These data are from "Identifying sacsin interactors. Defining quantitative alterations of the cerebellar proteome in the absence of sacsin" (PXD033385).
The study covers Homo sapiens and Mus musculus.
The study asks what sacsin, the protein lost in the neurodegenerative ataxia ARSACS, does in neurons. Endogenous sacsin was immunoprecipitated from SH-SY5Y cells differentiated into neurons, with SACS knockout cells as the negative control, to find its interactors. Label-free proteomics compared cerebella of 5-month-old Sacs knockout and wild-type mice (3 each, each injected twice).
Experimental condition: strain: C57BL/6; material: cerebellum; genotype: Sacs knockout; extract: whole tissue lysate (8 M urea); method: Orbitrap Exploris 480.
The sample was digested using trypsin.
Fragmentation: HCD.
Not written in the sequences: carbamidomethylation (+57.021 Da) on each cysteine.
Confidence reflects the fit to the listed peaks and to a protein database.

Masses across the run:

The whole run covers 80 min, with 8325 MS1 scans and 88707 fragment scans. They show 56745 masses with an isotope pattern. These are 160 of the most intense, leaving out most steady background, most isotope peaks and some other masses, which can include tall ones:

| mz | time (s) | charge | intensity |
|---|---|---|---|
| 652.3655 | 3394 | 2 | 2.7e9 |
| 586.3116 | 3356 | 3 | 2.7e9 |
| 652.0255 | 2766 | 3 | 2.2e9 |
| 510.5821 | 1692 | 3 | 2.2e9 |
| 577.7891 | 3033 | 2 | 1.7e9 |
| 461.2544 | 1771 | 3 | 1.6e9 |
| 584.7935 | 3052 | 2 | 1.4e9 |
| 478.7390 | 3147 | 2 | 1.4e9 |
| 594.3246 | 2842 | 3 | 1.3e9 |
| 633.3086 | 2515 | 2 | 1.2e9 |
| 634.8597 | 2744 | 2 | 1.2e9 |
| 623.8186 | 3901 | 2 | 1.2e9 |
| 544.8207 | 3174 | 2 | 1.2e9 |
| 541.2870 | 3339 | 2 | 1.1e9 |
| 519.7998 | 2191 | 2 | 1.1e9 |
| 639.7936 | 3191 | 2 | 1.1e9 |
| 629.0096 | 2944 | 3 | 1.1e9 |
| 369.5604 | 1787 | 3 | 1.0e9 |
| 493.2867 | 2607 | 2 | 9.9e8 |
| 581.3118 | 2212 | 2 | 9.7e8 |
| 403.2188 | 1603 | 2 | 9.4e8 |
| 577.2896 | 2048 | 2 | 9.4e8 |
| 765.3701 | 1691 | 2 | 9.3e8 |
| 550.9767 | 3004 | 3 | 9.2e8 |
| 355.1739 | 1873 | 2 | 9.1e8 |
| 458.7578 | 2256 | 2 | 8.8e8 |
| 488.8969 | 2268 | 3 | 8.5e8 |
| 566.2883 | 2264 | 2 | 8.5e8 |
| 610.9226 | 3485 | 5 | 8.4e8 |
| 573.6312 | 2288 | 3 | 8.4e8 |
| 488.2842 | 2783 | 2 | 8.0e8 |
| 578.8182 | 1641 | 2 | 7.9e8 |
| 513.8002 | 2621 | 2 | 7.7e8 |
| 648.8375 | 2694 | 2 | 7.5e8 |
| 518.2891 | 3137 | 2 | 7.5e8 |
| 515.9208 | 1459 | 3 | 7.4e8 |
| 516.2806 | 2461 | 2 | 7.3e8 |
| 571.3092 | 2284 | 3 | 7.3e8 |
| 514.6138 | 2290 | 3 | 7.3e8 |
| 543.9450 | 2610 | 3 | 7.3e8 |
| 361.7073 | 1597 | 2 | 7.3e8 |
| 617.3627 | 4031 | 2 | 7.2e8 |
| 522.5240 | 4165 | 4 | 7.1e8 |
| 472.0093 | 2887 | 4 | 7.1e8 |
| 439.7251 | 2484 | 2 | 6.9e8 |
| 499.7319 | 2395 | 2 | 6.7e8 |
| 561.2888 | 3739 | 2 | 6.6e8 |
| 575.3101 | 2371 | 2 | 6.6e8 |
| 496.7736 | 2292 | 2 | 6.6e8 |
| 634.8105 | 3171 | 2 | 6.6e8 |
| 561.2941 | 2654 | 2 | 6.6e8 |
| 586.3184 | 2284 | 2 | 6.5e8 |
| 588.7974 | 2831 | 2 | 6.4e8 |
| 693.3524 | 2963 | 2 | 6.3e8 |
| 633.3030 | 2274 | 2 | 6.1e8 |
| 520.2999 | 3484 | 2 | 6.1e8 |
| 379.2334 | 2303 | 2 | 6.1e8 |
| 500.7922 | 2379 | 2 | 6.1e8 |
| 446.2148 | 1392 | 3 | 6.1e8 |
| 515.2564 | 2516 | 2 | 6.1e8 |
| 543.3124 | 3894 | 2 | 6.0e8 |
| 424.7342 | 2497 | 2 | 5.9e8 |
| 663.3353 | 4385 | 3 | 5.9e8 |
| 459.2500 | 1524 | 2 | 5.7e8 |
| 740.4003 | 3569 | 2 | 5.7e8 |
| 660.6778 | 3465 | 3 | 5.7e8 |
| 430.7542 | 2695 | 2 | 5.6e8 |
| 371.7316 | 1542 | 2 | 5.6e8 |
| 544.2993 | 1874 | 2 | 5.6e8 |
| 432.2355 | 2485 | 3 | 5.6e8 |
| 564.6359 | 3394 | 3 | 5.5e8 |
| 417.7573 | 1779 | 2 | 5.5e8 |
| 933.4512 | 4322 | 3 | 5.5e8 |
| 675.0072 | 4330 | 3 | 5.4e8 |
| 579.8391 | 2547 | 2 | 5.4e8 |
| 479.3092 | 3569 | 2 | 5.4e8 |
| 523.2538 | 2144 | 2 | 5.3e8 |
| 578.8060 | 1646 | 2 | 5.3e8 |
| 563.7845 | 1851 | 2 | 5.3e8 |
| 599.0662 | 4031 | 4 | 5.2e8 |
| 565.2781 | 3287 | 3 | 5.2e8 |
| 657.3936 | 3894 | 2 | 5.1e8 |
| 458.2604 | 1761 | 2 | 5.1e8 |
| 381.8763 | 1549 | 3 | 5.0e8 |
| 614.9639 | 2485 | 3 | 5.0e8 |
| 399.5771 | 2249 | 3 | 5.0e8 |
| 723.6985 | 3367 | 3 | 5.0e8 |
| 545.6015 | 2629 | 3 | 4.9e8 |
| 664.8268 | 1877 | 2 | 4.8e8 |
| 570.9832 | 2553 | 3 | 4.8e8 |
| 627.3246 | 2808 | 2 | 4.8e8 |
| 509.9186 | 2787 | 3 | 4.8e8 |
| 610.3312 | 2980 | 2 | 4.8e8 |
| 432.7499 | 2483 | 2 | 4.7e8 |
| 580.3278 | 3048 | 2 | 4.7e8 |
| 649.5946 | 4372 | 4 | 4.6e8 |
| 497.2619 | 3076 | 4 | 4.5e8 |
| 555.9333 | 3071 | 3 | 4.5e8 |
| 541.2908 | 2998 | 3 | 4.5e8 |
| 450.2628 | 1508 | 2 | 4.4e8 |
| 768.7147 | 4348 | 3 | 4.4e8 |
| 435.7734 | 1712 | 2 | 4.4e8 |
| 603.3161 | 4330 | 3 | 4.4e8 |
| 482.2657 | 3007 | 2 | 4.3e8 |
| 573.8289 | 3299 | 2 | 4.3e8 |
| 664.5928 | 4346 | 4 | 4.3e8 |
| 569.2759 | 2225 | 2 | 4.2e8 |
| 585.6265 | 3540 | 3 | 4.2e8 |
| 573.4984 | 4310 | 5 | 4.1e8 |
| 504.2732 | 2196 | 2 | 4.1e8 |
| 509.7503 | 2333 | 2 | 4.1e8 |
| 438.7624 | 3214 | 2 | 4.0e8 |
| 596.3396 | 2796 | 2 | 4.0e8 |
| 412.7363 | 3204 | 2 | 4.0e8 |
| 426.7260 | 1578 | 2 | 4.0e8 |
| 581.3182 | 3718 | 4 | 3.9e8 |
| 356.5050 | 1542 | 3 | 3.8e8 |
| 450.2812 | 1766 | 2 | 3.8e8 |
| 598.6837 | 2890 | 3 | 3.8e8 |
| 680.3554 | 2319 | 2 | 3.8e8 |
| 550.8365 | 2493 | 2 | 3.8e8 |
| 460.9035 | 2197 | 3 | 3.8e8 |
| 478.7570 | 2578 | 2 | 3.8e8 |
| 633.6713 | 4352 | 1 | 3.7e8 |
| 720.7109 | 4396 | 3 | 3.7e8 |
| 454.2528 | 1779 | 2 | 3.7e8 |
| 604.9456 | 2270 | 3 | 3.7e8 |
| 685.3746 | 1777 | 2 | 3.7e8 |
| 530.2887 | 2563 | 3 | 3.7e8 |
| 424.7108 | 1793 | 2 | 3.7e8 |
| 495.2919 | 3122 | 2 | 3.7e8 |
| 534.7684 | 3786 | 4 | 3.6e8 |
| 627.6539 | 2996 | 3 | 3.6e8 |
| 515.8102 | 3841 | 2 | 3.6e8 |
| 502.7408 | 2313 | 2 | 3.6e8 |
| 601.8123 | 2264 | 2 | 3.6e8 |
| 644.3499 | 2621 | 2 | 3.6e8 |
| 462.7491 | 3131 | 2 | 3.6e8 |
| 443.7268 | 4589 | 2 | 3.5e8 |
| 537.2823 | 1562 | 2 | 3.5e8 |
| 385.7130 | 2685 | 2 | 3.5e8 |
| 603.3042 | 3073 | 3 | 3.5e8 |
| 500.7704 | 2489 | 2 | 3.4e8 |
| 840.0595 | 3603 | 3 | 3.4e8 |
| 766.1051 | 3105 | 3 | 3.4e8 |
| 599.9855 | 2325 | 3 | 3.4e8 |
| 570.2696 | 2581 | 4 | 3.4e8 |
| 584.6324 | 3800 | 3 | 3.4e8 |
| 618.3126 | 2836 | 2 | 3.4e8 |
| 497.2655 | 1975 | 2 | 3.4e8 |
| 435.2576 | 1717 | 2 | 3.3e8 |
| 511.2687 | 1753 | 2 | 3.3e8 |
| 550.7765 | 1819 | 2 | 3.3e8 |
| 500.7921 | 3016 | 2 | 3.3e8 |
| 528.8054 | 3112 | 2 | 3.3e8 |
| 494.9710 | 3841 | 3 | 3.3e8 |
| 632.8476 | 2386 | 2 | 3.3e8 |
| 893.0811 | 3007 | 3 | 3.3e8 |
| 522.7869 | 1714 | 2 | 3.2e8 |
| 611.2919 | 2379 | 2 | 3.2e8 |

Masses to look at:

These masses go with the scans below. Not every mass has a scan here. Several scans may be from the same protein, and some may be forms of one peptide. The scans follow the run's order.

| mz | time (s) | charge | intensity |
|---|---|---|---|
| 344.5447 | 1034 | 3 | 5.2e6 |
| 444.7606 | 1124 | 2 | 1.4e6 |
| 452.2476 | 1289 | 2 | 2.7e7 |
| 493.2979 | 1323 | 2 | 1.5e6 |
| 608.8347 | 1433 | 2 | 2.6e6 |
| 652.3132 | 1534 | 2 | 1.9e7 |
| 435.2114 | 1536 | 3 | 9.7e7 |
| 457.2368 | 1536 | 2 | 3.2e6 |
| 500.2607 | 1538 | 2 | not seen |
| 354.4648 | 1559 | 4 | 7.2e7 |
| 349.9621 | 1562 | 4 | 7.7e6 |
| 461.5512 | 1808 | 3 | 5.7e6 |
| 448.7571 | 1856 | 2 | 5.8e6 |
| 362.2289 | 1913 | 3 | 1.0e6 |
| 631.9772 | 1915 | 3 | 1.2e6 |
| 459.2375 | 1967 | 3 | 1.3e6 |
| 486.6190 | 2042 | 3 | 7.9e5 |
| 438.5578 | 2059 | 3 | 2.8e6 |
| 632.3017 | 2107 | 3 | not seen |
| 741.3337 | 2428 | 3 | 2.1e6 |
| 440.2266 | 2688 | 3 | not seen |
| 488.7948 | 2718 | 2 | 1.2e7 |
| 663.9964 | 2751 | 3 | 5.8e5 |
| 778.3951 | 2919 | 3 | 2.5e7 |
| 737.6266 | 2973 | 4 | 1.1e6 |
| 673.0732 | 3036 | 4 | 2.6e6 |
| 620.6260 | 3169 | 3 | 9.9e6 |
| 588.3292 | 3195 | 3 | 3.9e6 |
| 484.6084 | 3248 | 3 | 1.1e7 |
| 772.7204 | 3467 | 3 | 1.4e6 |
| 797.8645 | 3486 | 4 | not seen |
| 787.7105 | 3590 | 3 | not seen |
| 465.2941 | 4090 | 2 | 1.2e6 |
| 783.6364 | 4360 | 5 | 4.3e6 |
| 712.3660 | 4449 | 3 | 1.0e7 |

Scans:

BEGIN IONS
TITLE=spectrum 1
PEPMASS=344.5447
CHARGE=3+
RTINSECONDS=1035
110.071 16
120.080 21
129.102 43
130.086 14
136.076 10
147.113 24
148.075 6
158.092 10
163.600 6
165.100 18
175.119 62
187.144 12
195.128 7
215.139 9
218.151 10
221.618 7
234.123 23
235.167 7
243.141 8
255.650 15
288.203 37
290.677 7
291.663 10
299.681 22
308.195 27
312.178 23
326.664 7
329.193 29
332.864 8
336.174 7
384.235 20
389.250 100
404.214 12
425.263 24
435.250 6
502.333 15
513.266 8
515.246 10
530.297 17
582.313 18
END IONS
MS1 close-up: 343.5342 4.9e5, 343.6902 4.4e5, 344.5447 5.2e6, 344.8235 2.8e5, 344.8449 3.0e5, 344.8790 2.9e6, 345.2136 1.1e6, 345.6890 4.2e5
Explained peaks: 129.102 [b2++]; 158.092 [y1-NH3]; 175.119 [y1]; 187.144 [internal LT-CO]; 195.128 [y3++]; 215.139 [internal LT]; 221.618 [b4-NH3++]; 288.203 [y2]; 389.250 [y3]; 502.333 [y4]; 513.266 [b5-NH3]; 530.297 [b5]
Proposed sequence: KKSDALTLR
Probability correct: 0.99
Source protein: V-type proton ATPase subunit D (Atp6v1d, P57746)

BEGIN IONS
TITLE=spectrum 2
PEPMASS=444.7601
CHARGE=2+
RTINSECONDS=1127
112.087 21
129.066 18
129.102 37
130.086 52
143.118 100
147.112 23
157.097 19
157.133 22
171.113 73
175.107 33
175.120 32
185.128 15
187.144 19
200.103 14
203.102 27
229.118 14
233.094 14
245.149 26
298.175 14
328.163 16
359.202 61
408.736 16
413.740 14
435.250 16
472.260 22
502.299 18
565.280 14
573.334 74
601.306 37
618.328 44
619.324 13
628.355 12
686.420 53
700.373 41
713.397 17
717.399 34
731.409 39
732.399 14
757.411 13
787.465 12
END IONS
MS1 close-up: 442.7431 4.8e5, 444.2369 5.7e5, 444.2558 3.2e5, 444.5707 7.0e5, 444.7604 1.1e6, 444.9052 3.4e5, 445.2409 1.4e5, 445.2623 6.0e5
Explained peaks: 129.102 [y1-H2O]; 130.086 [y1-NH3]; 147.112 [y1]; 175.107 [a2]; 203.102 [b2]; 298.175 [b3-H2O]; 328.163 [internal AQQ]; 502.299 [y4]; 573.334 [y5]; 686.420 [y6]; 787.465 [y7]
Proposed sequence: TTIAQQVK
Probability correct: 0.99
Source protein: Vesicle-fusing ATPase (Nsf, P46460)

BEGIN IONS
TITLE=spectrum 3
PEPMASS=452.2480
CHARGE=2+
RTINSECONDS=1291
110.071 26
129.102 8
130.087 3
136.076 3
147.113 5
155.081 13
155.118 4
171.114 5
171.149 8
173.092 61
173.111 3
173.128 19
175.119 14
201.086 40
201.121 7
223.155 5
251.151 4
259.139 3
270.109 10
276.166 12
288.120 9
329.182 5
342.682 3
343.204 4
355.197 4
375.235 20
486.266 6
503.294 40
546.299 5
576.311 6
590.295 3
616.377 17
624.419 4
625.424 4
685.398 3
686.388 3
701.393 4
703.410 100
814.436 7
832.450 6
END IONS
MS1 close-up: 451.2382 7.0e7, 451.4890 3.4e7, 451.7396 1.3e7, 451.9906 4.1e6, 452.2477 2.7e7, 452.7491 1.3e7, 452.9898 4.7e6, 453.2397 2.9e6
Explained peaks: 173.092 [a2]; 173.128 [internal SL-CO]; 175.119 [y1]; 201.086 [b2]; 201.121 [internal SL]; 259.139 [y2-NH3]; 270.109 [b3-H2O]; 276.166 [y2]; 288.120 [b3]; 329.182 [internal SLQ]; 343.204 [y6-H2O++]; 375.235 [y3]; 486.266 [y4-NH3]; 503.294 [y4]; 616.377 [y5]; 685.398 [y6-H2O]; 686.388 [y6-NH3]; 703.410 [y6]; 814.436 [y7-H2O]; 832.450 [y7]
Proposed sequence: AESLQVTR
Probability correct: 0.99
Source protein: Vesicle-fusing ATPase (Nsf, P46460)

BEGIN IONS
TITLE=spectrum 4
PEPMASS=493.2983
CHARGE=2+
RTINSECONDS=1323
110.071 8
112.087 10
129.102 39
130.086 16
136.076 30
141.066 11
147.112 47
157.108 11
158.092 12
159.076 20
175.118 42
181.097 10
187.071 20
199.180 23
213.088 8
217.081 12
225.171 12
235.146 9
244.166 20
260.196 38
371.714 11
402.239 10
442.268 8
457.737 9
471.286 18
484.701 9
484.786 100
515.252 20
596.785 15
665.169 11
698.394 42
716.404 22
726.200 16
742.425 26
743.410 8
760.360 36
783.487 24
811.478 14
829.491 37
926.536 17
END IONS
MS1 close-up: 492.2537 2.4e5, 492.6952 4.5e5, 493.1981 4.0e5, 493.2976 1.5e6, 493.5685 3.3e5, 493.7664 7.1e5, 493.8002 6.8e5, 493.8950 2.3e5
Explained peaks: 112.087 [imm(R-NH3)]; 157.108 [y1-H2O]; 158.092 [y1-NH3]; 175.118 [y1]; 484.786 [parent-NH3++]; 698.394 [b7]; 716.404 [y7]; 783.487 [a8]; 811.478 [b8]; 829.491 [y8]
Proposed sequence: RLGVTGNIR
Probability correct: 0.99
Source protein: Protein kinase C delta type (Prkcd, P28867)

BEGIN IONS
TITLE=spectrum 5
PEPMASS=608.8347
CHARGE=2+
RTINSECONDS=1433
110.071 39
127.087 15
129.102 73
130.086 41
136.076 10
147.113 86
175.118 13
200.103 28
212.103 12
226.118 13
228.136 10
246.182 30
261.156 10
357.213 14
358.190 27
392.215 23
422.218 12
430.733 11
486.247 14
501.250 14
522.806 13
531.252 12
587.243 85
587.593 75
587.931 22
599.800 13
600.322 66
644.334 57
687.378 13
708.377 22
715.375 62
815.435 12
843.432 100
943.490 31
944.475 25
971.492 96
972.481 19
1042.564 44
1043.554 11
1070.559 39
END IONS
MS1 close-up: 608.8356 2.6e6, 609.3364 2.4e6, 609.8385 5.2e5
Explained peaks: 129.102 [y1-H2O]; 130.086 [y1-NH3]; 147.113 [y1]; 200.103 [internal AQ]; 228.136 [internal QV]; 246.182 [y2]; 357.213 [y3-NH3]; 358.190 [b6++]; 422.218 [b7++]; 486.247 [b8++]; 522.806 [y9++]; 531.252 [b4]; 600.322 [parent-NH3++]; 644.334 [b5]; 687.378 [a6]; 715.375 [b6]; 815.435 [a7]; 843.432 [b7]; 943.490 [a8]; 971.492 [b8]; 1042.564 [a9]; 1070.559 [b9]
Proposed sequence: (carb)-ERTTIAQQVK
Probability correct: 0.60
Source protein: Vesicle-fusing ATPase (Nsf, P46460), if the peptide is right

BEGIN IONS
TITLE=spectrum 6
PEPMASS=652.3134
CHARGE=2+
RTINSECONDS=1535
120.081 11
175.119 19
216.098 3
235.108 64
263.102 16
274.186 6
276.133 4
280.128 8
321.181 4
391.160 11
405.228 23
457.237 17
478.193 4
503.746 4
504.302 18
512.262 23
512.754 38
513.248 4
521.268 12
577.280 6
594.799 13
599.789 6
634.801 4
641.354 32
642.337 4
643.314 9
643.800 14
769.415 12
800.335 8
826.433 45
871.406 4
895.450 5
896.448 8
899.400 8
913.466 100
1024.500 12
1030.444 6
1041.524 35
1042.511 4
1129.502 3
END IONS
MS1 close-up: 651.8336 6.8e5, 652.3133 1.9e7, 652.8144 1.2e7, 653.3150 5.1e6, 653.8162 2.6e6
Explained peaks: 120.081 [imm(F)]; 175.119 [y1]; 216.098 [internal QS]; 235.108 [a2]; 263.102 [b2]; 274.186 [y2]; 276.133 [internal FQ]; 321.181 [y5++]; 391.160 [b3]; 405.228 [y3]; 457.237 [y8++]; 478.193 [b4]; 512.262 [y9-H2O++]; 512.754 [y9-NH3++]; 521.268 [y9++]; 594.799 [y10++]; 641.354 [y5]; 643.314 [parent-H2O++]; 643.800 [parent-NH3++]; 769.415 [y6]; 800.335 [b7]; 826.433 [y7]; 871.406 [a8]; 895.450 [y8-H2O]; 896.448 [y8-NH3]; 899.400 [b8]; 913.466 [y8]; 1024.500 [y9-NH3]; 1030.444 [b9]; 1041.524 [y9]; 1129.502 [b10]
Proposed sequence: DFQSGQHVMVR
Probability correct: 0.99
Source protein: Vesicle-fusing ATPase (Nsf, P46460)

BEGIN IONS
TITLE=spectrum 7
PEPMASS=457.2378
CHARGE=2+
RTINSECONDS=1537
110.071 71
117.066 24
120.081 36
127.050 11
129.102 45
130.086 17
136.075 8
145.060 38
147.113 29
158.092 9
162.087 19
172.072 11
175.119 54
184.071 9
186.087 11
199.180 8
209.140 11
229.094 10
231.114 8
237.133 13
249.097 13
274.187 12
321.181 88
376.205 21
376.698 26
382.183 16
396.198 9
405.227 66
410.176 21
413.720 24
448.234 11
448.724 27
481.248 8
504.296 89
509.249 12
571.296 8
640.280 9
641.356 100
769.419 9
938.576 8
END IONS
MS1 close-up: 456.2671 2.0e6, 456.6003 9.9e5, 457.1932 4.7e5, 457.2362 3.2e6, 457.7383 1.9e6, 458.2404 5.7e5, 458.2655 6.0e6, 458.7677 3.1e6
Relative to scan 6, the neutral mass is about 390.15 Da lighter. The two peak together, so the shorter may have broken off the longer in the ion source. Recurring here: scan 6's y1, y2, y3, y5, y5++ and y6. Moved by the same mass: scan 6's b7 to 410.176 (b4 here), b8 to 509.249 (b5 here), b9 to 640.280 (b6 here).
Explained peaks: 110.071 [imm(H)]; 117.066 [a2]; 127.050 [b2-H2O]; 145.060 [b2]; 158.092 [y1-NH3]; 175.119 [y1]; 186.087 [internal GQ]; 209.140 [internal HV-CO]; 231.114 [internal VM]; 237.133 [internal HV]; 274.187 [y2]; 321.181 [y5++]; 376.698 [y6-NH3++]; 382.183 [a4]; 405.227 [y3]; 410.176 [b4]; 413.720 [y7++]; 448.234 [parent-H2O++]; 448.724 [parent-NH3++]; 481.248 [a5]; 504.296 [y4]; 509.249 [b5]; 640.280 [b6]; 641.356 [y5]; 769.419 [y6]
Proposed sequence: SGQHVMVR
Probability correct: 0.99
Source protein: Vesicle-fusing ATPase (Nsf, P46460)

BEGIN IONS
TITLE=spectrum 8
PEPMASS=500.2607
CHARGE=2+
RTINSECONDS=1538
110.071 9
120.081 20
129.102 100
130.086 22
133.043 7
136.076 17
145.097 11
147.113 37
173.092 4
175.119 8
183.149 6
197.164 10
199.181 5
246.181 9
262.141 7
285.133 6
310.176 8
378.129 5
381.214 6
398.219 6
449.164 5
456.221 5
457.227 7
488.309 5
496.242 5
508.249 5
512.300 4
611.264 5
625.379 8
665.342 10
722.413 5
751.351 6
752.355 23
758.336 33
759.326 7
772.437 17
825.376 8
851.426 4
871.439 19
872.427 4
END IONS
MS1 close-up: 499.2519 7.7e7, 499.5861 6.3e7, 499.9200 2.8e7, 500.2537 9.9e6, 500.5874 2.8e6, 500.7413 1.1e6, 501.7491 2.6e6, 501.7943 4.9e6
Explained peaks: 120.081 [imm(F)]; 129.102 [y1-H2O]; 130.086 [y1-NH3]; 136.076 [imm(Y)]; 147.113 [y1]; 310.176 [y2]; 378.129 [internal FDD]; 381.214 [y3]; 449.164 [internal FDDA]; 496.242 [y4]; 611.264 [y5]; 758.336 [y6]
Proposed sequence: KIFDDAYK
Probability correct: 0.99
Source protein: Vesicle-fusing ATPase (Nsf, P46460)
Probably co-isolated: KVFHILDK [z=2] - 262.141 [y2]; 488.309 [y4]; 512.300 [b4]; 625.379 [b5]; 772.437 [y6]

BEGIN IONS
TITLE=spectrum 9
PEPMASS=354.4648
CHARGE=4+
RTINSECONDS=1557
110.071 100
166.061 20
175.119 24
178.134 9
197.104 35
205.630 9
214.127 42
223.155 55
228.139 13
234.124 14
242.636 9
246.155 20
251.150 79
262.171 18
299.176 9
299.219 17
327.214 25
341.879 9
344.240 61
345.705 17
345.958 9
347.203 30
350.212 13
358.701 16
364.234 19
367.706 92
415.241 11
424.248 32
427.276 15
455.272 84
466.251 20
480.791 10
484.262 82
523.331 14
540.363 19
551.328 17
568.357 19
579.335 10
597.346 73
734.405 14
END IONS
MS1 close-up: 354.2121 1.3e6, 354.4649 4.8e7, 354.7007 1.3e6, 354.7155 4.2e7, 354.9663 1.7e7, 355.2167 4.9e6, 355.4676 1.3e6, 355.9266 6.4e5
Explained peaks: 110.071 [imm(H)]; 175.119 [y1]; 197.104 [b2-NH3]; 214.127 [b2]; 223.155 [internal LH-CO]; 228.139 [b4++]; 234.124 [y4-NH3++]; 242.636 [y4++]; 246.155 [y2]; 251.150 [internal LH]; 299.176 [y5++]; 299.219 [a3]; 327.214 [b3]; 347.203 [y3]; 350.212 [parent-NH3++++]; 358.701 [y6-H2O++]; 364.234 [internal ILH]; 367.706 [y6++]; 415.241 [y7-H2O++]; 424.248 [y7++]; 427.276 [a4]; 455.272 [b4]; 466.251 [y4-H2O]; 480.791 [y8++]; 484.262 [y4]; 540.363 [a5]; 551.328 [b5-NH3]; 568.357 [b5]; 579.335 [y5-H2O]; 597.346 [y5]; 734.405 [y6]
Proposed sequence: GRLQILHIHTAR
Probability correct: 0.99
Source protein: Vesicle-fusing ATPase (Nsf, P46460)

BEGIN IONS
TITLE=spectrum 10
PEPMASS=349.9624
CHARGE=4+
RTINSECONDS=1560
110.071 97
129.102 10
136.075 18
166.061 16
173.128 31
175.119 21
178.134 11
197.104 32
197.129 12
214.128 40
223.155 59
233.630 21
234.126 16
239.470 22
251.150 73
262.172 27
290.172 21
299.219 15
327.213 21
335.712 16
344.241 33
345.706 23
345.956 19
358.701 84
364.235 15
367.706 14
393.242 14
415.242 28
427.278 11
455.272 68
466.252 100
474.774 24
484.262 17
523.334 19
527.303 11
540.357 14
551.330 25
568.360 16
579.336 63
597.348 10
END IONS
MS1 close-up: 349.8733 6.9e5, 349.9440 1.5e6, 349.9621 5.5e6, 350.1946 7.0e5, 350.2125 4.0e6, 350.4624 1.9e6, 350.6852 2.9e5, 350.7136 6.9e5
Explained peaks: no assignments
Proposed sequence: unassigned

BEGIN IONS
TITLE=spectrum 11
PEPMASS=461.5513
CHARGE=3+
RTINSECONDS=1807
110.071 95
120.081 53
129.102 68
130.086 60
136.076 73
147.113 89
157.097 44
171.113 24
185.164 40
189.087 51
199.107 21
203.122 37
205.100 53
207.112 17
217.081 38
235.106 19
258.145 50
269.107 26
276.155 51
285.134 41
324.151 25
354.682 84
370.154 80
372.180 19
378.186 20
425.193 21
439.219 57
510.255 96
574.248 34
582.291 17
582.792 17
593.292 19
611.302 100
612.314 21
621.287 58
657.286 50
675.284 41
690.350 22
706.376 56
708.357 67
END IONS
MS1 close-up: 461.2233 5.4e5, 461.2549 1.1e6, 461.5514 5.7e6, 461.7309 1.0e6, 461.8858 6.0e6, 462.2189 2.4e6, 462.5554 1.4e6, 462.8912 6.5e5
Explained peaks: 110.071 [imm(H)]; 120.081 [imm(F)]; 129.102 [y1-H2O]; 130.086 [y1-NH3]; 136.076 [imm(Y)]; 147.113 [y1]; 171.113 [internal TP-CO]; 199.107 [internal TP]; 205.100 [a2]; 207.112 [internal AY-CO]; 235.106 [internal AY]; 258.145 [y2-H2O]; 269.107 [internal MH]; 276.155 [y2]; 285.134 [internal HF]; 354.682 [y6++]; 370.154 [b3]; 439.219 [y3]; 510.255 [y4]; 574.248 [b5]; 593.292 [y5-H2O]; 611.302 [y5]; 657.286 [b6-H2O]; 675.284 [b6]; 690.350 [y6-H2O]; 708.357 [y6]
Proposed sequence: TMHFGTPTAYEK
Probability correct: 0.99
Source protein: Xaa-Pro aminopeptidase 1 (Xpnpep1, Q6P1B1)

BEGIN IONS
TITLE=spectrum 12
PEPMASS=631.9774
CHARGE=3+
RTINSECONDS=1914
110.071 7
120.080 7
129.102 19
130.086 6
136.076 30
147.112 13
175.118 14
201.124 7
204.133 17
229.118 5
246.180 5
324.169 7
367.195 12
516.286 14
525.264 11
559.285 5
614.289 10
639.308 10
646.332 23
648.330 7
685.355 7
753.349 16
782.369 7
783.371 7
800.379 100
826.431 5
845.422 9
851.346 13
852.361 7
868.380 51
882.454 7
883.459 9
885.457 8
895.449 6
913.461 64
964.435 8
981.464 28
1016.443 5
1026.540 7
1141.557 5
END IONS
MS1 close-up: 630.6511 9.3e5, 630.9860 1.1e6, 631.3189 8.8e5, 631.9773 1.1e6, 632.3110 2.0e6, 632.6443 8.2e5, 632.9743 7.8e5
Explained peaks: 129.102 [y1-H2O]; 130.086 [y1-NH3]; 136.076 [imm(Y)]; 147.112 [y1]; 201.124 [internal EV-CO]; 204.133 [y2]; 229.118 [internal EV]; 367.195 [y3]; 525.264 [y5]; 639.308 [y6]; 685.355 [b7]; 753.349 [y7]; 782.369 [b8-H2O]; 800.379 [b8]; 851.346 [y8-NH3]; 868.380 [y8]; 895.449 [b9-H2O]; 913.461 [b9]; 964.435 [y9-NH3]; 981.464 [y9]; 1026.540 [b10]; 1141.557 [b11]
Proposed sequence: KPEVSGSDILDNNGTYGK
Probability correct: 0.99
Source protein: Protein kinase C delta type (Prkcd, P28867)

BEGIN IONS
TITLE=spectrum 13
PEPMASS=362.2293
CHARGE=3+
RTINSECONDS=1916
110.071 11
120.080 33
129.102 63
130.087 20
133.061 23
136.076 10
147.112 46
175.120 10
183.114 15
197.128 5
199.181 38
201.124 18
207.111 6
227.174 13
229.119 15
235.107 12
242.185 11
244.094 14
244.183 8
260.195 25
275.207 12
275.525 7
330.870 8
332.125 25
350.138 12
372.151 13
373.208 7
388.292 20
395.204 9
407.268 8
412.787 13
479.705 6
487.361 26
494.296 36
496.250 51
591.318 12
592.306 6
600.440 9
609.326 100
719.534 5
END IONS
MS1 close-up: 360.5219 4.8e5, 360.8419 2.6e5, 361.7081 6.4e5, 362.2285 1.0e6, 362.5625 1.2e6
Explained peaks: 129.102 [y1-H2O]; 130.087 [y1-NH3]; 147.112 [y1]; 244.094 [b2]; 244.183 [y4++]; 275.207 [y2]; 372.151 [b3]; 388.292 [y3]; 412.787 [y7-NH3++]; 487.361 [y4]; 600.440 [y5]
Proposed sequence: DQQLLVLKK
Probability correct: 0.99
Source protein: Acyl-CoA:lysophosphatidylglycerol acyltransferase 1 (Lpgat1, Q91YX5)

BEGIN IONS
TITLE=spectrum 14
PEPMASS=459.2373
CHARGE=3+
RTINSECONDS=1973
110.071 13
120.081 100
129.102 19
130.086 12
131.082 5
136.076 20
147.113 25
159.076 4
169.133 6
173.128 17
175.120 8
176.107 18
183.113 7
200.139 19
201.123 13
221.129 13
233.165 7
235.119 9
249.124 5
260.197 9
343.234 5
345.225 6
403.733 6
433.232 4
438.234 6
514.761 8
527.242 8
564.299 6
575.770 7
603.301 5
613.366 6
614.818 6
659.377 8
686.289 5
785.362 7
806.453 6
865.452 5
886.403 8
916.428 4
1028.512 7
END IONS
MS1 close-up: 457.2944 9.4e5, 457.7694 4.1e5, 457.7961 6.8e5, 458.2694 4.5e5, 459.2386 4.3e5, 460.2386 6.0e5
Explained peaks: 110.071 [imm(H)]; 120.081 [imm(F)]; 129.102 [y1-H2O]; 130.086 [y1-NH3]; 136.076 [imm(Y)]; 147.113 [y1]; 173.128 [internal TV-CO]; 183.113 [internal TV-H2O]; 201.123 [internal TV]; 221.129 [a2]; 249.124 [b2]; 343.234 [y3]; 433.232 [y8++]; 514.761 [y9++]; 564.299 [y10++]; 613.366 [y6]; 614.818 [y11++]; 865.452 [y8]; 1028.512 [y9]
Proposed sequence: FTVYDHGVNPVK
Probability correct: 0.99
Source protein: Tubby-related protein 3 (Tulp3, O88413)

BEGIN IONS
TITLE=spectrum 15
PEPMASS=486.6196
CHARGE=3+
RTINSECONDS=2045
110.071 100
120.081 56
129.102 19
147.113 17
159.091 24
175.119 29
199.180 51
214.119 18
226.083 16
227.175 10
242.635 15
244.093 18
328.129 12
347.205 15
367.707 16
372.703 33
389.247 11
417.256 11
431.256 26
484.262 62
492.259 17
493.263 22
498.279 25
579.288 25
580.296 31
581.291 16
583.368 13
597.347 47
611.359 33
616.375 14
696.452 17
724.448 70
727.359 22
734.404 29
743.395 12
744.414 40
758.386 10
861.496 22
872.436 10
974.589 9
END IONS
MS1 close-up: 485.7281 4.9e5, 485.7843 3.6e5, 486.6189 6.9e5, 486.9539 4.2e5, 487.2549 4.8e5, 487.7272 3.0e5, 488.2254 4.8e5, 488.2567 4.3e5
Against scan 9, this peptide measures about 43.01 Da heavier. The peaks in common include scan 9's y1, y3, y4, y4++, y5, y6 and y6++. Shifted by that mass: that scan's b4 to 498.279, b5 to 611.359.
Explained peaks: 110.071 [imm(H)]; 175.119 [y1]; 199.180 [internal IL-CO]; 227.175 [internal IL]; 242.635 [y4++]; 347.205 [y3]; 367.707 [y6++]; 431.256 [b7++]; 484.262 [y4]; 498.279 [b4]; 583.368 [a5]; 597.347 [y5]; 611.359 [b5]; 696.452 [a6]; 724.448 [b6]; 734.404 [y6]; 861.496 [b7]; 974.589 [b8]
Proposed sequence: (carb)-GRLQILHIHTAR
Probability correct: 0.55
Source protein: Vesicle-fusing ATPase (Nsf, P46460), if the peptide is right

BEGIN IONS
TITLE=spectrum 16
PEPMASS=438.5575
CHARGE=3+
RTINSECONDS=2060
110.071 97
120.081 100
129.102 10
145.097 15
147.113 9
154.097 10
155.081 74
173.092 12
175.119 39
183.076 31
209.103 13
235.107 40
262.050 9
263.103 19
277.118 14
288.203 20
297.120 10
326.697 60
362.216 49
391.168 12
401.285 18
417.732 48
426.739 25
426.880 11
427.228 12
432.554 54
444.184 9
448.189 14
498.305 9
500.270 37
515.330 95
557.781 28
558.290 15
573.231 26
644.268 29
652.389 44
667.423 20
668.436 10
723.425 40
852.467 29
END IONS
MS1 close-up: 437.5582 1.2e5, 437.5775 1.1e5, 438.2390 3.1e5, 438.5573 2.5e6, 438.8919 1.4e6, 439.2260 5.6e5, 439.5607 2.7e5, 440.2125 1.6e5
Explained peaks: 110.071 [imm(H)]; 120.081 [imm(F)]; 175.119 [y1]; 183.076 [b2-NH3]; 209.103 [internal AH]; 235.107 [internal DF-CO]; 263.103 [internal DF]; 277.118 [internal FE]; 288.203 [y2]; 297.120 [b3-H2O]; 326.697 [y5++]; 362.216 [y6++]; 391.168 [b7-H2O++]; 401.285 [y3]; 417.732 [y7-H2O++]; 426.739 [y7++]; 432.554 [parent-H2O+++]; 444.184 [b4-H2O]; 448.189 [b8-H2O++]; 498.305 [y4-NH3]; 500.270 [y8++]; 515.330 [y4]; 557.781 [y9++]; 573.231 [b5-H2O]; 644.268 [b6-H2O]; 652.389 [y5]; 723.425 [y6]; 852.467 [y7]
Proposed sequence: QADFEAHNILR
Probability correct: 0.99
Source protein: GMP synthase [glutamine-hydrolyzing] (Gmps, Q3THK7)

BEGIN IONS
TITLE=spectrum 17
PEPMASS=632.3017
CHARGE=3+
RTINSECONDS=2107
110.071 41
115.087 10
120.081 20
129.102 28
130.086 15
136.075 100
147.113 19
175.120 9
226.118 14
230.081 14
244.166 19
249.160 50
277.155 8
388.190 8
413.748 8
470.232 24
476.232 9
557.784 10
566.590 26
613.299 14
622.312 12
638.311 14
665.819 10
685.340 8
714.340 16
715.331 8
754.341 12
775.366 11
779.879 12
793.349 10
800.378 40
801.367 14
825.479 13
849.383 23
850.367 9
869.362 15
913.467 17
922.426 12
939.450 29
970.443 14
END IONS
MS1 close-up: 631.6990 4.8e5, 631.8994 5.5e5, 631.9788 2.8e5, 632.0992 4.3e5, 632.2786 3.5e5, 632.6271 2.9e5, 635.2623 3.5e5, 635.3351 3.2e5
Compared with scan 12, this peptide measures about 0.97 Da heavier. Recurring here: that scan's b7, b8, b9 and y1. Shifted by that mass: that scan's y8 to 869.362.
Explained peaks: 129.102 [y1-H2O]; 130.086 [y1-NH3]; 136.075 [imm(Y)]; 147.113 [y1]; 685.340 [b7]; 714.340 [b14++]; 754.341 [y7]; 800.378 [b8]; 869.362 [y8]; 913.467 [b9]
Proposed sequence: KPEVSGSDILDNN(deam)GTYGK
Probability correct: 0.70
Runners-up: KPEVSGSDILDN(deam)NGTYGK (0.15)
The doubt is over which residue is modified.
Source protein: Protein kinase C delta type (Prkcd, P28867)

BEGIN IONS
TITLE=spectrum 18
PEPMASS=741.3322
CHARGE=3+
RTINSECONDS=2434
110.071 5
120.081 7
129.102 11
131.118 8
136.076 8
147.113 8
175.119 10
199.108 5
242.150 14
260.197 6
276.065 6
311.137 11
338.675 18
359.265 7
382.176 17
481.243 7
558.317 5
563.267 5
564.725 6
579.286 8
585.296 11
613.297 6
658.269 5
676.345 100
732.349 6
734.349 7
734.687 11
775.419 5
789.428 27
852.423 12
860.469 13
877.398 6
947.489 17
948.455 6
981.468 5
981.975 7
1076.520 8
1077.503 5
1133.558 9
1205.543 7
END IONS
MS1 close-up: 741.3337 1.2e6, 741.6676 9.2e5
Explained peaks: 175.119 [y1]; 199.108 [internal PT]; 242.150 [b2]; 338.675 [y6++]; 579.286 [y5]; 658.269 [b6]; 676.345 [y6]; 732.349 [y14++]; 789.428 [y7]; 860.469 [y8]; 947.489 [y9]; 1076.520 [y10]; 1133.558 [y11]
Proposed sequence: LQDDADTDNTGESALPTMTAR
Probability correct: 0.99
Source protein: A-type voltage-gated potassium channel KCND2 (Kcnd2, Q9Z0V2)

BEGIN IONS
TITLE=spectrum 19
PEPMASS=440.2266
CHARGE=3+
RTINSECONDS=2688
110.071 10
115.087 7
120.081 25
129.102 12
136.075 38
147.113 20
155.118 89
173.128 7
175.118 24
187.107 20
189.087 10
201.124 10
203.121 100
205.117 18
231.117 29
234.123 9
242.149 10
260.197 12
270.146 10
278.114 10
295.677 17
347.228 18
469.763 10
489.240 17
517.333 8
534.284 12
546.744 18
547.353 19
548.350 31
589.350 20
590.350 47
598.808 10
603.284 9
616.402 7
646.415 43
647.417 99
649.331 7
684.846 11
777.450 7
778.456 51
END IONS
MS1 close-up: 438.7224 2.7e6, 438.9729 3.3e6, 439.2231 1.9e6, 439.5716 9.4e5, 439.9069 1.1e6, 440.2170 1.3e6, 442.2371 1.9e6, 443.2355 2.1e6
Explained peaks: no assignments
Proposed sequence: none found

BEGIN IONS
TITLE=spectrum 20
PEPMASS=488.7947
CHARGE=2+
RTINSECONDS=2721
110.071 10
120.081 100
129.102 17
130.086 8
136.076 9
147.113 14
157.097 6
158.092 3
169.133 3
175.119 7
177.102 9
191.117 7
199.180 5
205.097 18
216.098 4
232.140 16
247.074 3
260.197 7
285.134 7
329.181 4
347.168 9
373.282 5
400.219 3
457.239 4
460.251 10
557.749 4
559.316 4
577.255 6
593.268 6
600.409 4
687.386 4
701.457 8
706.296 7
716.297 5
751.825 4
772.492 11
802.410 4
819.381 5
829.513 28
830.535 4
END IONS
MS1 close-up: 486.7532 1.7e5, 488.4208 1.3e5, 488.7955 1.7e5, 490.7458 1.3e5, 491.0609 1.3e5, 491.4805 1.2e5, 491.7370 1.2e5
Explained peaks: 120.081 [imm(F)]; 129.102 [y1-H2O]; 130.086 [y1-NH3]; 147.113 [y1]; 177.102 [a2]; 205.097 [b2]; 216.098 [internal TN]; 260.197 [y2]; 329.181 [internal TNI]; 373.282 [y3]; 400.219 [internal ATNI]; 600.409 [y5]; 701.457 [y6]; 772.492 [y7]; 829.513 [y8]
Proposed sequence: FGATNIILK
Probability correct: 0.99
Source protein: Acyl-CoA:lysophosphatidylglycerol acyltransferase 1 (Lpgat1, Q91YX5)

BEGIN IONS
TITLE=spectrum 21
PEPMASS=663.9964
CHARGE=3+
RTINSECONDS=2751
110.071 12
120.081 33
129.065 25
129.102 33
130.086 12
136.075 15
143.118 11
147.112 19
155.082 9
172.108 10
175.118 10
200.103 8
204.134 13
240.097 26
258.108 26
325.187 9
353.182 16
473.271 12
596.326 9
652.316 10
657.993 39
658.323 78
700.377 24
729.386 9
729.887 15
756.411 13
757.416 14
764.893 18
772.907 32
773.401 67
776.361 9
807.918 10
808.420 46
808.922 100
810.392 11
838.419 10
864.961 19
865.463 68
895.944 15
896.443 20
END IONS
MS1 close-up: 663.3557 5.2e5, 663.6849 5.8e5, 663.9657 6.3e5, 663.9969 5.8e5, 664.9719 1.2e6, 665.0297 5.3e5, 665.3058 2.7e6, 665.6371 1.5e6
Relative to scan 16, the neutral mass is about 676.32 Da heavier. Moved by the same mass, divided by the ion's charge: that scan's y6++ to 700.377 (y13++ here), y7++ to 764.893 (y14++ here), y8++ to 838.419 (y15++ here), y9++ to 895.944 (y16++ here).
Explained peaks: 110.071 [imm(H)]; 120.081 [imm(F)]; 129.102 [y1-H2O]; 130.086 [y1-NH3]; 147.112 [y1]; 172.108 [a2]; 200.103 [b2]; 204.134 [y2]; 596.326 [y11++]; 657.993 [parent-H2O+++]; 658.323 [parent-NH3+++]; 700.377 [y13++]; 764.893 [y14++]; 776.361 [b14-NH3++]; 838.419 [y15++]; 895.944 [y16++]; 896.443 [y16++ isotope]
Proposed sequence: QADFEAHNILRESGFAGK
Probability correct: 0.90
Source protein: GMP synthase [glutamine-hydrolyzing] (Gmps, Q3THK7)

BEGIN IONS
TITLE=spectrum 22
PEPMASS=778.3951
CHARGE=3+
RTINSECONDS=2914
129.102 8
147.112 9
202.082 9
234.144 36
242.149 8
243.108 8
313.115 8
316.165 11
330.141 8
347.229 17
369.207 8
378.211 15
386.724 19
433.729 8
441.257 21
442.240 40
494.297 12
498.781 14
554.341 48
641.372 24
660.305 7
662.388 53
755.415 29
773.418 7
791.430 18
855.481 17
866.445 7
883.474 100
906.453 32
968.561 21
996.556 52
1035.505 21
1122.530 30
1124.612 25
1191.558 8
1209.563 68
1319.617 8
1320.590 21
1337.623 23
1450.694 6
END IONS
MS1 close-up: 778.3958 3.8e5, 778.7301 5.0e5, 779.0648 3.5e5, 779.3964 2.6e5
Explained peaks: 129.102 [y1-H2O]; 147.112 [y1]; 202.082 [internal SN]; 234.144 [y2]; 242.149 [internal QL]; 243.108 [internal NQ]; 316.165 [internal PAF]; 330.141 [internal SNQ]; 347.229 [y3]; 369.207 [b7-H2O++]; 378.211 [b7++]; 433.729 [b8-NH3++]; 441.257 [b4]; 442.240 [b8++]; 494.297 [y4]; 498.781 [b9++]; 554.341 [b5]; 641.372 [b6]; 660.305 [y12-H2O++]; 662.388 [y6]; 755.415 [b7]; 773.418 [y7-H2O]; 791.430 [y7]; 855.481 [a8]; 866.445 [b8-NH3]; 883.474 [b8]; 906.453 [y8]; 968.561 [a9]; 996.556 [b9]; 1035.505 [y9]; 1122.530 [y10]; 1124.612 [b10]; 1191.558 [y11-H2O]; 1209.563 [y11]; 1319.617 [y12-H2O]; 1320.590 [y12-NH3]; 1337.623 [y12]; 1450.694 [y13]
Proposed sequence: RNGLLSNQLQSSEDEPAFISK
Probability correct: 0.99
Source protein: A-type voltage-gated potassium channel KCND2 (Kcnd2, Q9Z0V2)

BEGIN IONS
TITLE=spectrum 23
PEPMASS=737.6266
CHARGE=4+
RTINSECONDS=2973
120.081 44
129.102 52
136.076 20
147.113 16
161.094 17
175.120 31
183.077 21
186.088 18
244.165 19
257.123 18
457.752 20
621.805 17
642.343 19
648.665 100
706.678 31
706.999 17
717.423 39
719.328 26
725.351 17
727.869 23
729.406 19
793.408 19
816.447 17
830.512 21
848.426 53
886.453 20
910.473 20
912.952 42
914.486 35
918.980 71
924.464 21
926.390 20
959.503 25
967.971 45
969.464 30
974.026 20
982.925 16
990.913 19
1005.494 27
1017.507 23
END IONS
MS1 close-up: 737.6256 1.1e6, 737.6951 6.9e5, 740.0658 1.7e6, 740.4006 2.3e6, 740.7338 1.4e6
Explained peaks: 120.081 [imm(F)]; 175.120 [y1]; 186.088 [internal NA]; 457.752 [b8++]; 706.678 [b19+++]; 717.423 [y6]; 729.406 [b6]; 830.512 [y7]; 848.426 [y23+++]; 914.486 [b8]; 918.980 [y17-H3PO4++]; 924.464 [y16++]; 967.971 [y17++]; 1017.507 [y18++]
Proposed sequence: TFRIPNANVSGSHRGS(ph)VQELSTIQIR
Probability correct: 0.55
Runners-up: TFRIPNANVSGS(ph)HRGSVQELSTIQIR (0.25)
The doubt is over which residue is modified.
Source protein: A-type voltage-gated potassium channel KCND2 (Kcnd2, Q9Z0V2), if the peptide is right

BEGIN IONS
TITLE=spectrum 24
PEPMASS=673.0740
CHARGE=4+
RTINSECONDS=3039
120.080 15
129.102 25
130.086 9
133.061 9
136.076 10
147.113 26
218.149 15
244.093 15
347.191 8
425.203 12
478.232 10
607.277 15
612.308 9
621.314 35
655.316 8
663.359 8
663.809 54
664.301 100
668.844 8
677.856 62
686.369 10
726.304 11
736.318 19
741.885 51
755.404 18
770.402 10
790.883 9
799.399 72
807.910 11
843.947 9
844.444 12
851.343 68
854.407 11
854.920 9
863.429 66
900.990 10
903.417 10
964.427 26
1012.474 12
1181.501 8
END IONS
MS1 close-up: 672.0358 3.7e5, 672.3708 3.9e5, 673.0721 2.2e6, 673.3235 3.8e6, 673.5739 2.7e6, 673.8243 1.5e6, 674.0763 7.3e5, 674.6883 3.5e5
Explained peaks: 129.102 [y1-H2O]; 130.086 [y1-NH3]; 147.113 [y1]; 218.149 [y2]; 244.093 [internal QD]; 347.191 [y3]; 478.232 [y4]; 607.277 [y5]; 612.308 [b10-H2O++]; 621.314 [b10++]; 677.856 [b11++]; 736.318 [y6]; 741.885 [b12++]; 755.404 [b6]; 790.883 [b13-NH3++]; 799.399 [b13++]; 851.343 [y7]; 854.920 [b14-NH3++]; 863.429 [b14++]; 903.417 [y15++]; 964.427 [y8]
Proposed sequence: LRQLEDERNSLQDQLDEEMEAK
Probability correct: 0.99
Source protein: Myosin-11 (Myh11, O08638)

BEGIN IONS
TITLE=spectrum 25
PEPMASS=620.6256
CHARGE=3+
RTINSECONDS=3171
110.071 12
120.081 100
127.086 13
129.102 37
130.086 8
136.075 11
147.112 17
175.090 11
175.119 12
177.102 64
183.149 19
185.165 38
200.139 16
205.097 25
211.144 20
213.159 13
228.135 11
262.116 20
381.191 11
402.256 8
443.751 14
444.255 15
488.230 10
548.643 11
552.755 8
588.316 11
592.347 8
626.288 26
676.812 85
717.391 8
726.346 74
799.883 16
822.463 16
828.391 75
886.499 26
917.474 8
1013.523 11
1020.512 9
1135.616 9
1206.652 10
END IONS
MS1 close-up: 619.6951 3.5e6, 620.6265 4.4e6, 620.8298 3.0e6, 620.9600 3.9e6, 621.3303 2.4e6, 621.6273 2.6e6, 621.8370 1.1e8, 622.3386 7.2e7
Explained peaks: 120.081 [imm(F)]; 175.119 [y1]; 177.102 [a2]; 205.097 [b2]; 262.116 [b3]; 402.256 [y3]; 488.230 [y9++]; 552.755 [y10++]; 588.316 [y5]; 626.288 [y11++]; 676.812 [y12++]; 726.346 [y13++]; 799.883 [y14++]; 828.391 [y15++]
Proposed sequence: GFGFVTFENSADADRAR
Probability correct: 0.99
Source protein: RNA binding protein fox-1 homolog 2 (Rbfox2, Q8BP71) (or a close relative)

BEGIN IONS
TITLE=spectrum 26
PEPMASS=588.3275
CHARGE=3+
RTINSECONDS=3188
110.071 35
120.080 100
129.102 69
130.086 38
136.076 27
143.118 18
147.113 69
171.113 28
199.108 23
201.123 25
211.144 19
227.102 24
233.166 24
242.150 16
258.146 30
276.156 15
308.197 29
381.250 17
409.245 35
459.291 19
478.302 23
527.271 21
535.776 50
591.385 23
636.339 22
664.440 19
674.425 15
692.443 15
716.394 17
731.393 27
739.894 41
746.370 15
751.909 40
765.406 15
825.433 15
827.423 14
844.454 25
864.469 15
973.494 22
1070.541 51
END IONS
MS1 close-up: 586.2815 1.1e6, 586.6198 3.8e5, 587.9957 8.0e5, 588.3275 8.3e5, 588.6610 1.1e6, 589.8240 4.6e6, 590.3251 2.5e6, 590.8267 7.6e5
Explained peaks: 110.071 [imm(H)]; 120.080 [imm(F)]; 129.102 [y1-H2O]; 130.086 [y1-NH3]; 147.113 [y1]; 233.166 [a2]; 258.146 [y2-H2O]; 276.156 [y2]; 636.339 [b11-H2O++]; 751.909 [y13++]
Proposed sequence: LFHRIPSFGFSVVEK
Probability correct: 0.90
Source protein: Zinc phosphodiesterase ELAC protein 1 (Elac1, Q8VEB6)
Probably co-isolated: LGLPPLTPEQQEALQK [z=3] - 171.113 [b2]; 381.250 [b4]; 459.291 [y4]; 478.302 [b5]; 591.385 [b6]; 716.394 [y6]; 844.454 [y7]; 973.494 [y8]; 1070.541 [y9]

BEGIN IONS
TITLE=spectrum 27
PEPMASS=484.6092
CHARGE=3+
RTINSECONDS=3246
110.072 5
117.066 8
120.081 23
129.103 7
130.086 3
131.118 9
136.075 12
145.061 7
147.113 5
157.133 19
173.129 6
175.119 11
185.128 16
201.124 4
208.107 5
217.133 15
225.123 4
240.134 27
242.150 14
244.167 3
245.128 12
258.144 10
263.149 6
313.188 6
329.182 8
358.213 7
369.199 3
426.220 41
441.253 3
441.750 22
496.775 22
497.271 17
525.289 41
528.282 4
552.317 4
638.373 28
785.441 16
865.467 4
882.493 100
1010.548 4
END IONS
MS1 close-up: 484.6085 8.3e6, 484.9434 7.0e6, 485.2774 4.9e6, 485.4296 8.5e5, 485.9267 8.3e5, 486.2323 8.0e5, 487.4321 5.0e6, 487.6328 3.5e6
Explained peaks: 110.072 [imm(H)]; 117.066 [a2]; 120.081 [imm(F)]; 145.061 [b2]; 157.133 [internal LA-CO]; 173.129 [internal SL-CO]; 175.119 [y1]; 185.128 [internal LA]; 201.124 [internal SL]; 217.133 [internal PF-CO]; 240.134 [b3-H2O]; 242.150 [internal LQ]; 245.128 [internal PF]; 258.144 [b3]; 263.149 [y5++]; 313.188 [internal ALQ]; 329.182 [b4]; 358.213 [internal PFL]; 369.199 [y3]; 426.220 [y4]; 441.750 [y8++]; 497.271 [y9-NH3++]; 525.289 [y5]; 552.317 [b6-H2O]; 638.373 [y6]; 785.441 [y7]; 865.467 [y8-NH3]; 882.493 [y8]; 1010.548 [y9]
Proposed sequence: GSLALQPFLVGGHR
Probability correct: 0.99
Source protein: Leucine-rich repeat LGI family member 3 (Lgi3, Q8K406)

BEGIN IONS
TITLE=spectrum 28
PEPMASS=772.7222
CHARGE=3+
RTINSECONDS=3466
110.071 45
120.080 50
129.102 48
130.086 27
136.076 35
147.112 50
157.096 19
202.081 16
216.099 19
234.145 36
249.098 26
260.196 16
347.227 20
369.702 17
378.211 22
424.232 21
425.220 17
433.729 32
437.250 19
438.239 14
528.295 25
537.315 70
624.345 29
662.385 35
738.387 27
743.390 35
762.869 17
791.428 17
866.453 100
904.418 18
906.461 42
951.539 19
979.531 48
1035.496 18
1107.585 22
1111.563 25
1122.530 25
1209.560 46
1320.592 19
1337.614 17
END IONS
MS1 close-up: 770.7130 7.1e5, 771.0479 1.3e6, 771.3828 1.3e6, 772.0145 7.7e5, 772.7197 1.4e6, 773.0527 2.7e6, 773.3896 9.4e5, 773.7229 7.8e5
Compared with scan 22, the neutral mass is about 17.02 Da lighter. The peaks in common include that scan's y3, y6, y7, y8, y9, y10, y11 and y12. Moved by the same mass, divided by the ion's charge: scan 22's b4 to 424.232, b5 to 537.315, b6 to 624.345, b7 to 738.387, b7++ to 369.702.
Explained peaks: 120.080 [imm(F)]; 129.102 [y1-H2O]; 130.086 [y1-NH3]; 147.112 [y1]; 202.081 [internal SN]; 216.099 [internal QS]; 234.145 [y2]; 347.227 [y3]; 369.702 [b7++]; 424.232 [b4]; 425.220 [b8-NH3++]; 433.729 [b8++]; 537.315 [b5]; 624.345 [b6]; 662.385 [y6]; 738.387 [b7]; 791.428 [y7]; 866.453 [b8]; 906.461 [y8]; 951.539 [a9]; 979.531 [b9]; 1035.496 [y9]; 1107.585 [b10]; 1122.530 [y10]; 1209.560 [y11]; 1320.592 [y12-NH3]; 1337.614 [y12]
Proposed sequence: RN(-nh3)GLLSNQLQSSEDEPAFISK
Probability correct: 0.70
Source protein: A-type voltage-gated potassium channel KCND2 (Kcnd2, Q9Z0V2), if the peptide is right

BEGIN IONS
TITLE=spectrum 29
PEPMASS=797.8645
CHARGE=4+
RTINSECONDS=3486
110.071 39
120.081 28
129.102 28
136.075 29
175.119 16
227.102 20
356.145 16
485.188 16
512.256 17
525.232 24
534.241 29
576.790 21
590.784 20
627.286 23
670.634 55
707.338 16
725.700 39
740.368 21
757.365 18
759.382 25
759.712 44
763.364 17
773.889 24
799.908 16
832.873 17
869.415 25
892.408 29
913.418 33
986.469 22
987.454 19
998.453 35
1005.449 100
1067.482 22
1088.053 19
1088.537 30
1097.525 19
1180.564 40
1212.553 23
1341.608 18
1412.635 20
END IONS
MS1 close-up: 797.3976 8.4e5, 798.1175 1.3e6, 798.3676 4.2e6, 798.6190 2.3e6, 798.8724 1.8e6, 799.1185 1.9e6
Explained peaks: 110.071 [imm(H)]; 120.081 [imm(F)]; 129.102 [y1-H2O]; 136.075 [imm(Y)]; 757.365 [b7]; 773.889 [y14++]; 986.469 [y17++]
Proposed sequence: YQHTGAVLDCAFYDPTHAWSGGLDHQLK as its M+1 isotope
Probability correct: 0.35
Source protein: Mitotic checkpoint protein BUB3 (Bub3, Q9WVA3), if the peptide is right

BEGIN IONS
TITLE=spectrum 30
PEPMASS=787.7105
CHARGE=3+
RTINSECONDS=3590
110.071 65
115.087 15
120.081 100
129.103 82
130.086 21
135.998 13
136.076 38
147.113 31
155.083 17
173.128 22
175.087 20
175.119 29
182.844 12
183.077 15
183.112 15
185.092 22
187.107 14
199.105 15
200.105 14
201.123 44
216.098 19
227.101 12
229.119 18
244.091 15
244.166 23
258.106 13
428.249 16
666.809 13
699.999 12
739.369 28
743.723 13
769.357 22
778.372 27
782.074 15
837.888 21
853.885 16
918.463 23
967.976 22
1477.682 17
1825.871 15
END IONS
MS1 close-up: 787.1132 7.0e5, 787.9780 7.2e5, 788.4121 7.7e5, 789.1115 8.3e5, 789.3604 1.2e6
Explained peaks: no assignments
Proposed sequence: unassigned

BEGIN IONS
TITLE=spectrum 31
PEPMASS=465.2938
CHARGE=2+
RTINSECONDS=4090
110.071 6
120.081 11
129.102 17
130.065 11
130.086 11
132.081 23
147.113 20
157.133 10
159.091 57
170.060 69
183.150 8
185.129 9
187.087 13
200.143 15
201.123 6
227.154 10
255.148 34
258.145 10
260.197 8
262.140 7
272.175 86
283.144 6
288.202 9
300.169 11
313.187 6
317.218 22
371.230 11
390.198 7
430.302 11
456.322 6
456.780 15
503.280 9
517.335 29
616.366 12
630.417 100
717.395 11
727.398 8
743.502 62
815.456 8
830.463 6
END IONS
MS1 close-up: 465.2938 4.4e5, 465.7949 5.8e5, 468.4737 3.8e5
Explained peaks: 129.102 [y1-H2O]; 130.086 [y1-NH3]; 147.113 [y1]; 159.091 [imm(W)]; 201.123 [internal LS]; 258.145 [internal SIG]; 260.197 [y2]; 272.175 [a2]; 300.169 [b2]; 317.218 [y3]; 371.230 [internal LSIG]; 430.302 [y4]; 456.780 [parent-NH3++]; 517.335 [y5]; 630.417 [y6]; 743.502 [y7]
Proposed sequence: WILSIGLK
Probability correct: 0.99
Source protein: Liprin-alpha 1 (Ppfia1, B8QI33)

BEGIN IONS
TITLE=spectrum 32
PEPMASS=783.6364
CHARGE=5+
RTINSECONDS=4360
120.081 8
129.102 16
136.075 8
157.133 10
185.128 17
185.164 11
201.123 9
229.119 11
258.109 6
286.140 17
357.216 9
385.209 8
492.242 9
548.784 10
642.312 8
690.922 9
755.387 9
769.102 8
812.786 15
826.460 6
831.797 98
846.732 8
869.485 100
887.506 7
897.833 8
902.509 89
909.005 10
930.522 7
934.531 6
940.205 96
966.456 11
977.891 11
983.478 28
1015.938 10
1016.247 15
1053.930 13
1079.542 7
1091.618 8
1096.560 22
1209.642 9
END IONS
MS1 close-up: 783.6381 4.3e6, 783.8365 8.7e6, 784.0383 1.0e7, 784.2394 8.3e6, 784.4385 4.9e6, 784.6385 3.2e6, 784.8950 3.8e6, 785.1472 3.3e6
Explained peaks: 129.102 [y1-H2O]; 157.133 [internal AL-CO]; 185.128 [internal AL]; 201.123 [a2]; 229.119 [b2]; 258.109 [internal EQ]; 286.140 [b3]; 357.216 [y3-H2O]; 385.209 [b4]; 642.312 [b6]; 690.922 [y12++]; 755.387 [b7]; 769.102 [y20+++]; 812.786 [y21+++]; 831.797 [y22+++]; 869.485 [y23+++]; 902.509 [y24+++]; 940.205 [y25+++]; 966.456 [b9-NH3]; 977.891 [y26+++]; 983.478 [b9]; 1053.930 [y28+++]; 1079.542 [b10-NH3]; 1091.618 [y29+++]; 1096.560 [b10]; 1209.642 [b11]
Proposed sequence: IDGVEQLNNILVIGMTNRPDLIDEALLRPGRLEVK
Probability correct: 0.90
Source protein: Vesicle-fusing ATPase (Nsf, P46460)

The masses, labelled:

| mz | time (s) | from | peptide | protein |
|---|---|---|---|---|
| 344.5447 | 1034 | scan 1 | KKSDALTLR | Atp6v1d |
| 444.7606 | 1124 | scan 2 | TTIAQQVK | Nsf |
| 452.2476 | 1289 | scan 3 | AESLQVTR | Nsf |
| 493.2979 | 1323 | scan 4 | RLGVTGNIR | Prkcd |
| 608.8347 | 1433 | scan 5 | (carb)-ERTTIAQQVK (uncertain) | Nsf, if the peptide is right |
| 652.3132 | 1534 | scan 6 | DFQSGQHVMVR | Nsf |
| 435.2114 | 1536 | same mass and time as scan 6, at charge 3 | DFQSGQHVMVR | Nsf |
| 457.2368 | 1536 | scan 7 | SGQHVMVR | Nsf |
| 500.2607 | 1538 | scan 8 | KIFDDAYK | Nsf |
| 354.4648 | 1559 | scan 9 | GRLQILHIHTAR | Nsf |
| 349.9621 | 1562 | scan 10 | unknown | - |
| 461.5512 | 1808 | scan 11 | TMHFGTPTAYEK | Xpnpep1 |
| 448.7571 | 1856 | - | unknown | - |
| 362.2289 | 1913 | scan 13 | DQQLLVLKK | Lpgat1 |
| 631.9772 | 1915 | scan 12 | KPEVSGSDILDNNGTYGK | Prkcd |
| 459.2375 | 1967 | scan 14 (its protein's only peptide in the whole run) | FTVYDHGVNPVK | Tulp3 (rests on one peptide) |
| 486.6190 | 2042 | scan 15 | (carb)-GRLQILHIHTAR (uncertain) | Nsf, if the peptide is right |
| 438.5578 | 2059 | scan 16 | QADFEAHNILR | Gmps |
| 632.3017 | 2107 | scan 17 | KPEVSGSDILDNN(deam)GTYGK (site uncertain) | Prkcd |
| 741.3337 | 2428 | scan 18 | LQDDADTDNTGESALPTMTAR | Kcnd2 |
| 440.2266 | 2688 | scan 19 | unknown | - |
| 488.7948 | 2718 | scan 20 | FGATNIILK | Lpgat1 |
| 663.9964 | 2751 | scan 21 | QADFEAHNILRESGFAGK | Gmps |
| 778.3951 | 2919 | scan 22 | RNGLLSNQLQSSEDEPAFISK | Kcnd2 |
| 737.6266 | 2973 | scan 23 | TFRIPNANVSGSHRGS(ph)VQELSTIQIR (uncertain) | Kcnd2, if the peptide is right |
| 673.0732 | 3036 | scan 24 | LRQLEDERNSLQDQLDEEMEAK | Myh11 |
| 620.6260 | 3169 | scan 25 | GFGFVTFENSADADRAR | Rbfox2 (or a close relative) |
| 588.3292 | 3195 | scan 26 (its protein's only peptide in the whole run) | LFHRIPSFGFSVVEK | Elac1 (rests on one peptide) |
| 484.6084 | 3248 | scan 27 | GSLALQPFLVGGHR | Lgi3 |
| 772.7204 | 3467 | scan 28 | RN(-nh3)GLLSNQLQSSEDEPAFISK (uncertain) | Kcnd2, if the peptide is right |
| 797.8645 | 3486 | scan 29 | YQHTGAVLDCAFYDPTHAWSGGLDHQLK as its M+1 isotope (only a guess) | Bub3, if the peptide is right |
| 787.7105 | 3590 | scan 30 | unknown | - |
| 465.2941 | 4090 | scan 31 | WILSIGLK | Ppfia1 |
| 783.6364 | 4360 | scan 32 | IDGVEQLNNILVIGMTNRPDLIDEALLRPGRLEVK | Nsf |
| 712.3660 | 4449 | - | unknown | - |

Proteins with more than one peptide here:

- Scans 2, 3, 6, 7, 8, 9 and 32: 7 peptides of Vesicle-fusing ATPase (Nsf, P46460). These scans cover residues 28-38, 358-392, 402-413, 470-477, 587-594 and 692-699 of its 744 residues. Scans 5 and 15 may belong here too.
- Scans 4, 12 and 17: 2 peptides of Protein kinase C delta type (Prkcd, P28867). These scans cover residues 317-334 and 588-596 of its 674 residues.
- Scans 13 and 20: 2 peptides of Acyl-CoA:lysophosphatidylglycerol acyltransferase 1 (Lpgat1, Q91YX5). These scans cover residues 157-165 and 215-223 of its 370 residues.
- Scans 16 and 21: 2 peptides of GMP synthase [glutamine-hydrolyzing] (Gmps, Q3THK7). These scans cover residues 590-607 of its 693 residues.
- Scans 18 and 22: 2 peptides of A-type voltage-gated potassium channel KCND2 (Kcnd2, Q9Z0V2). These scans cover residues 148-168 and 449-469 of its 630 residues. Scans 23 and 28 may belong here too.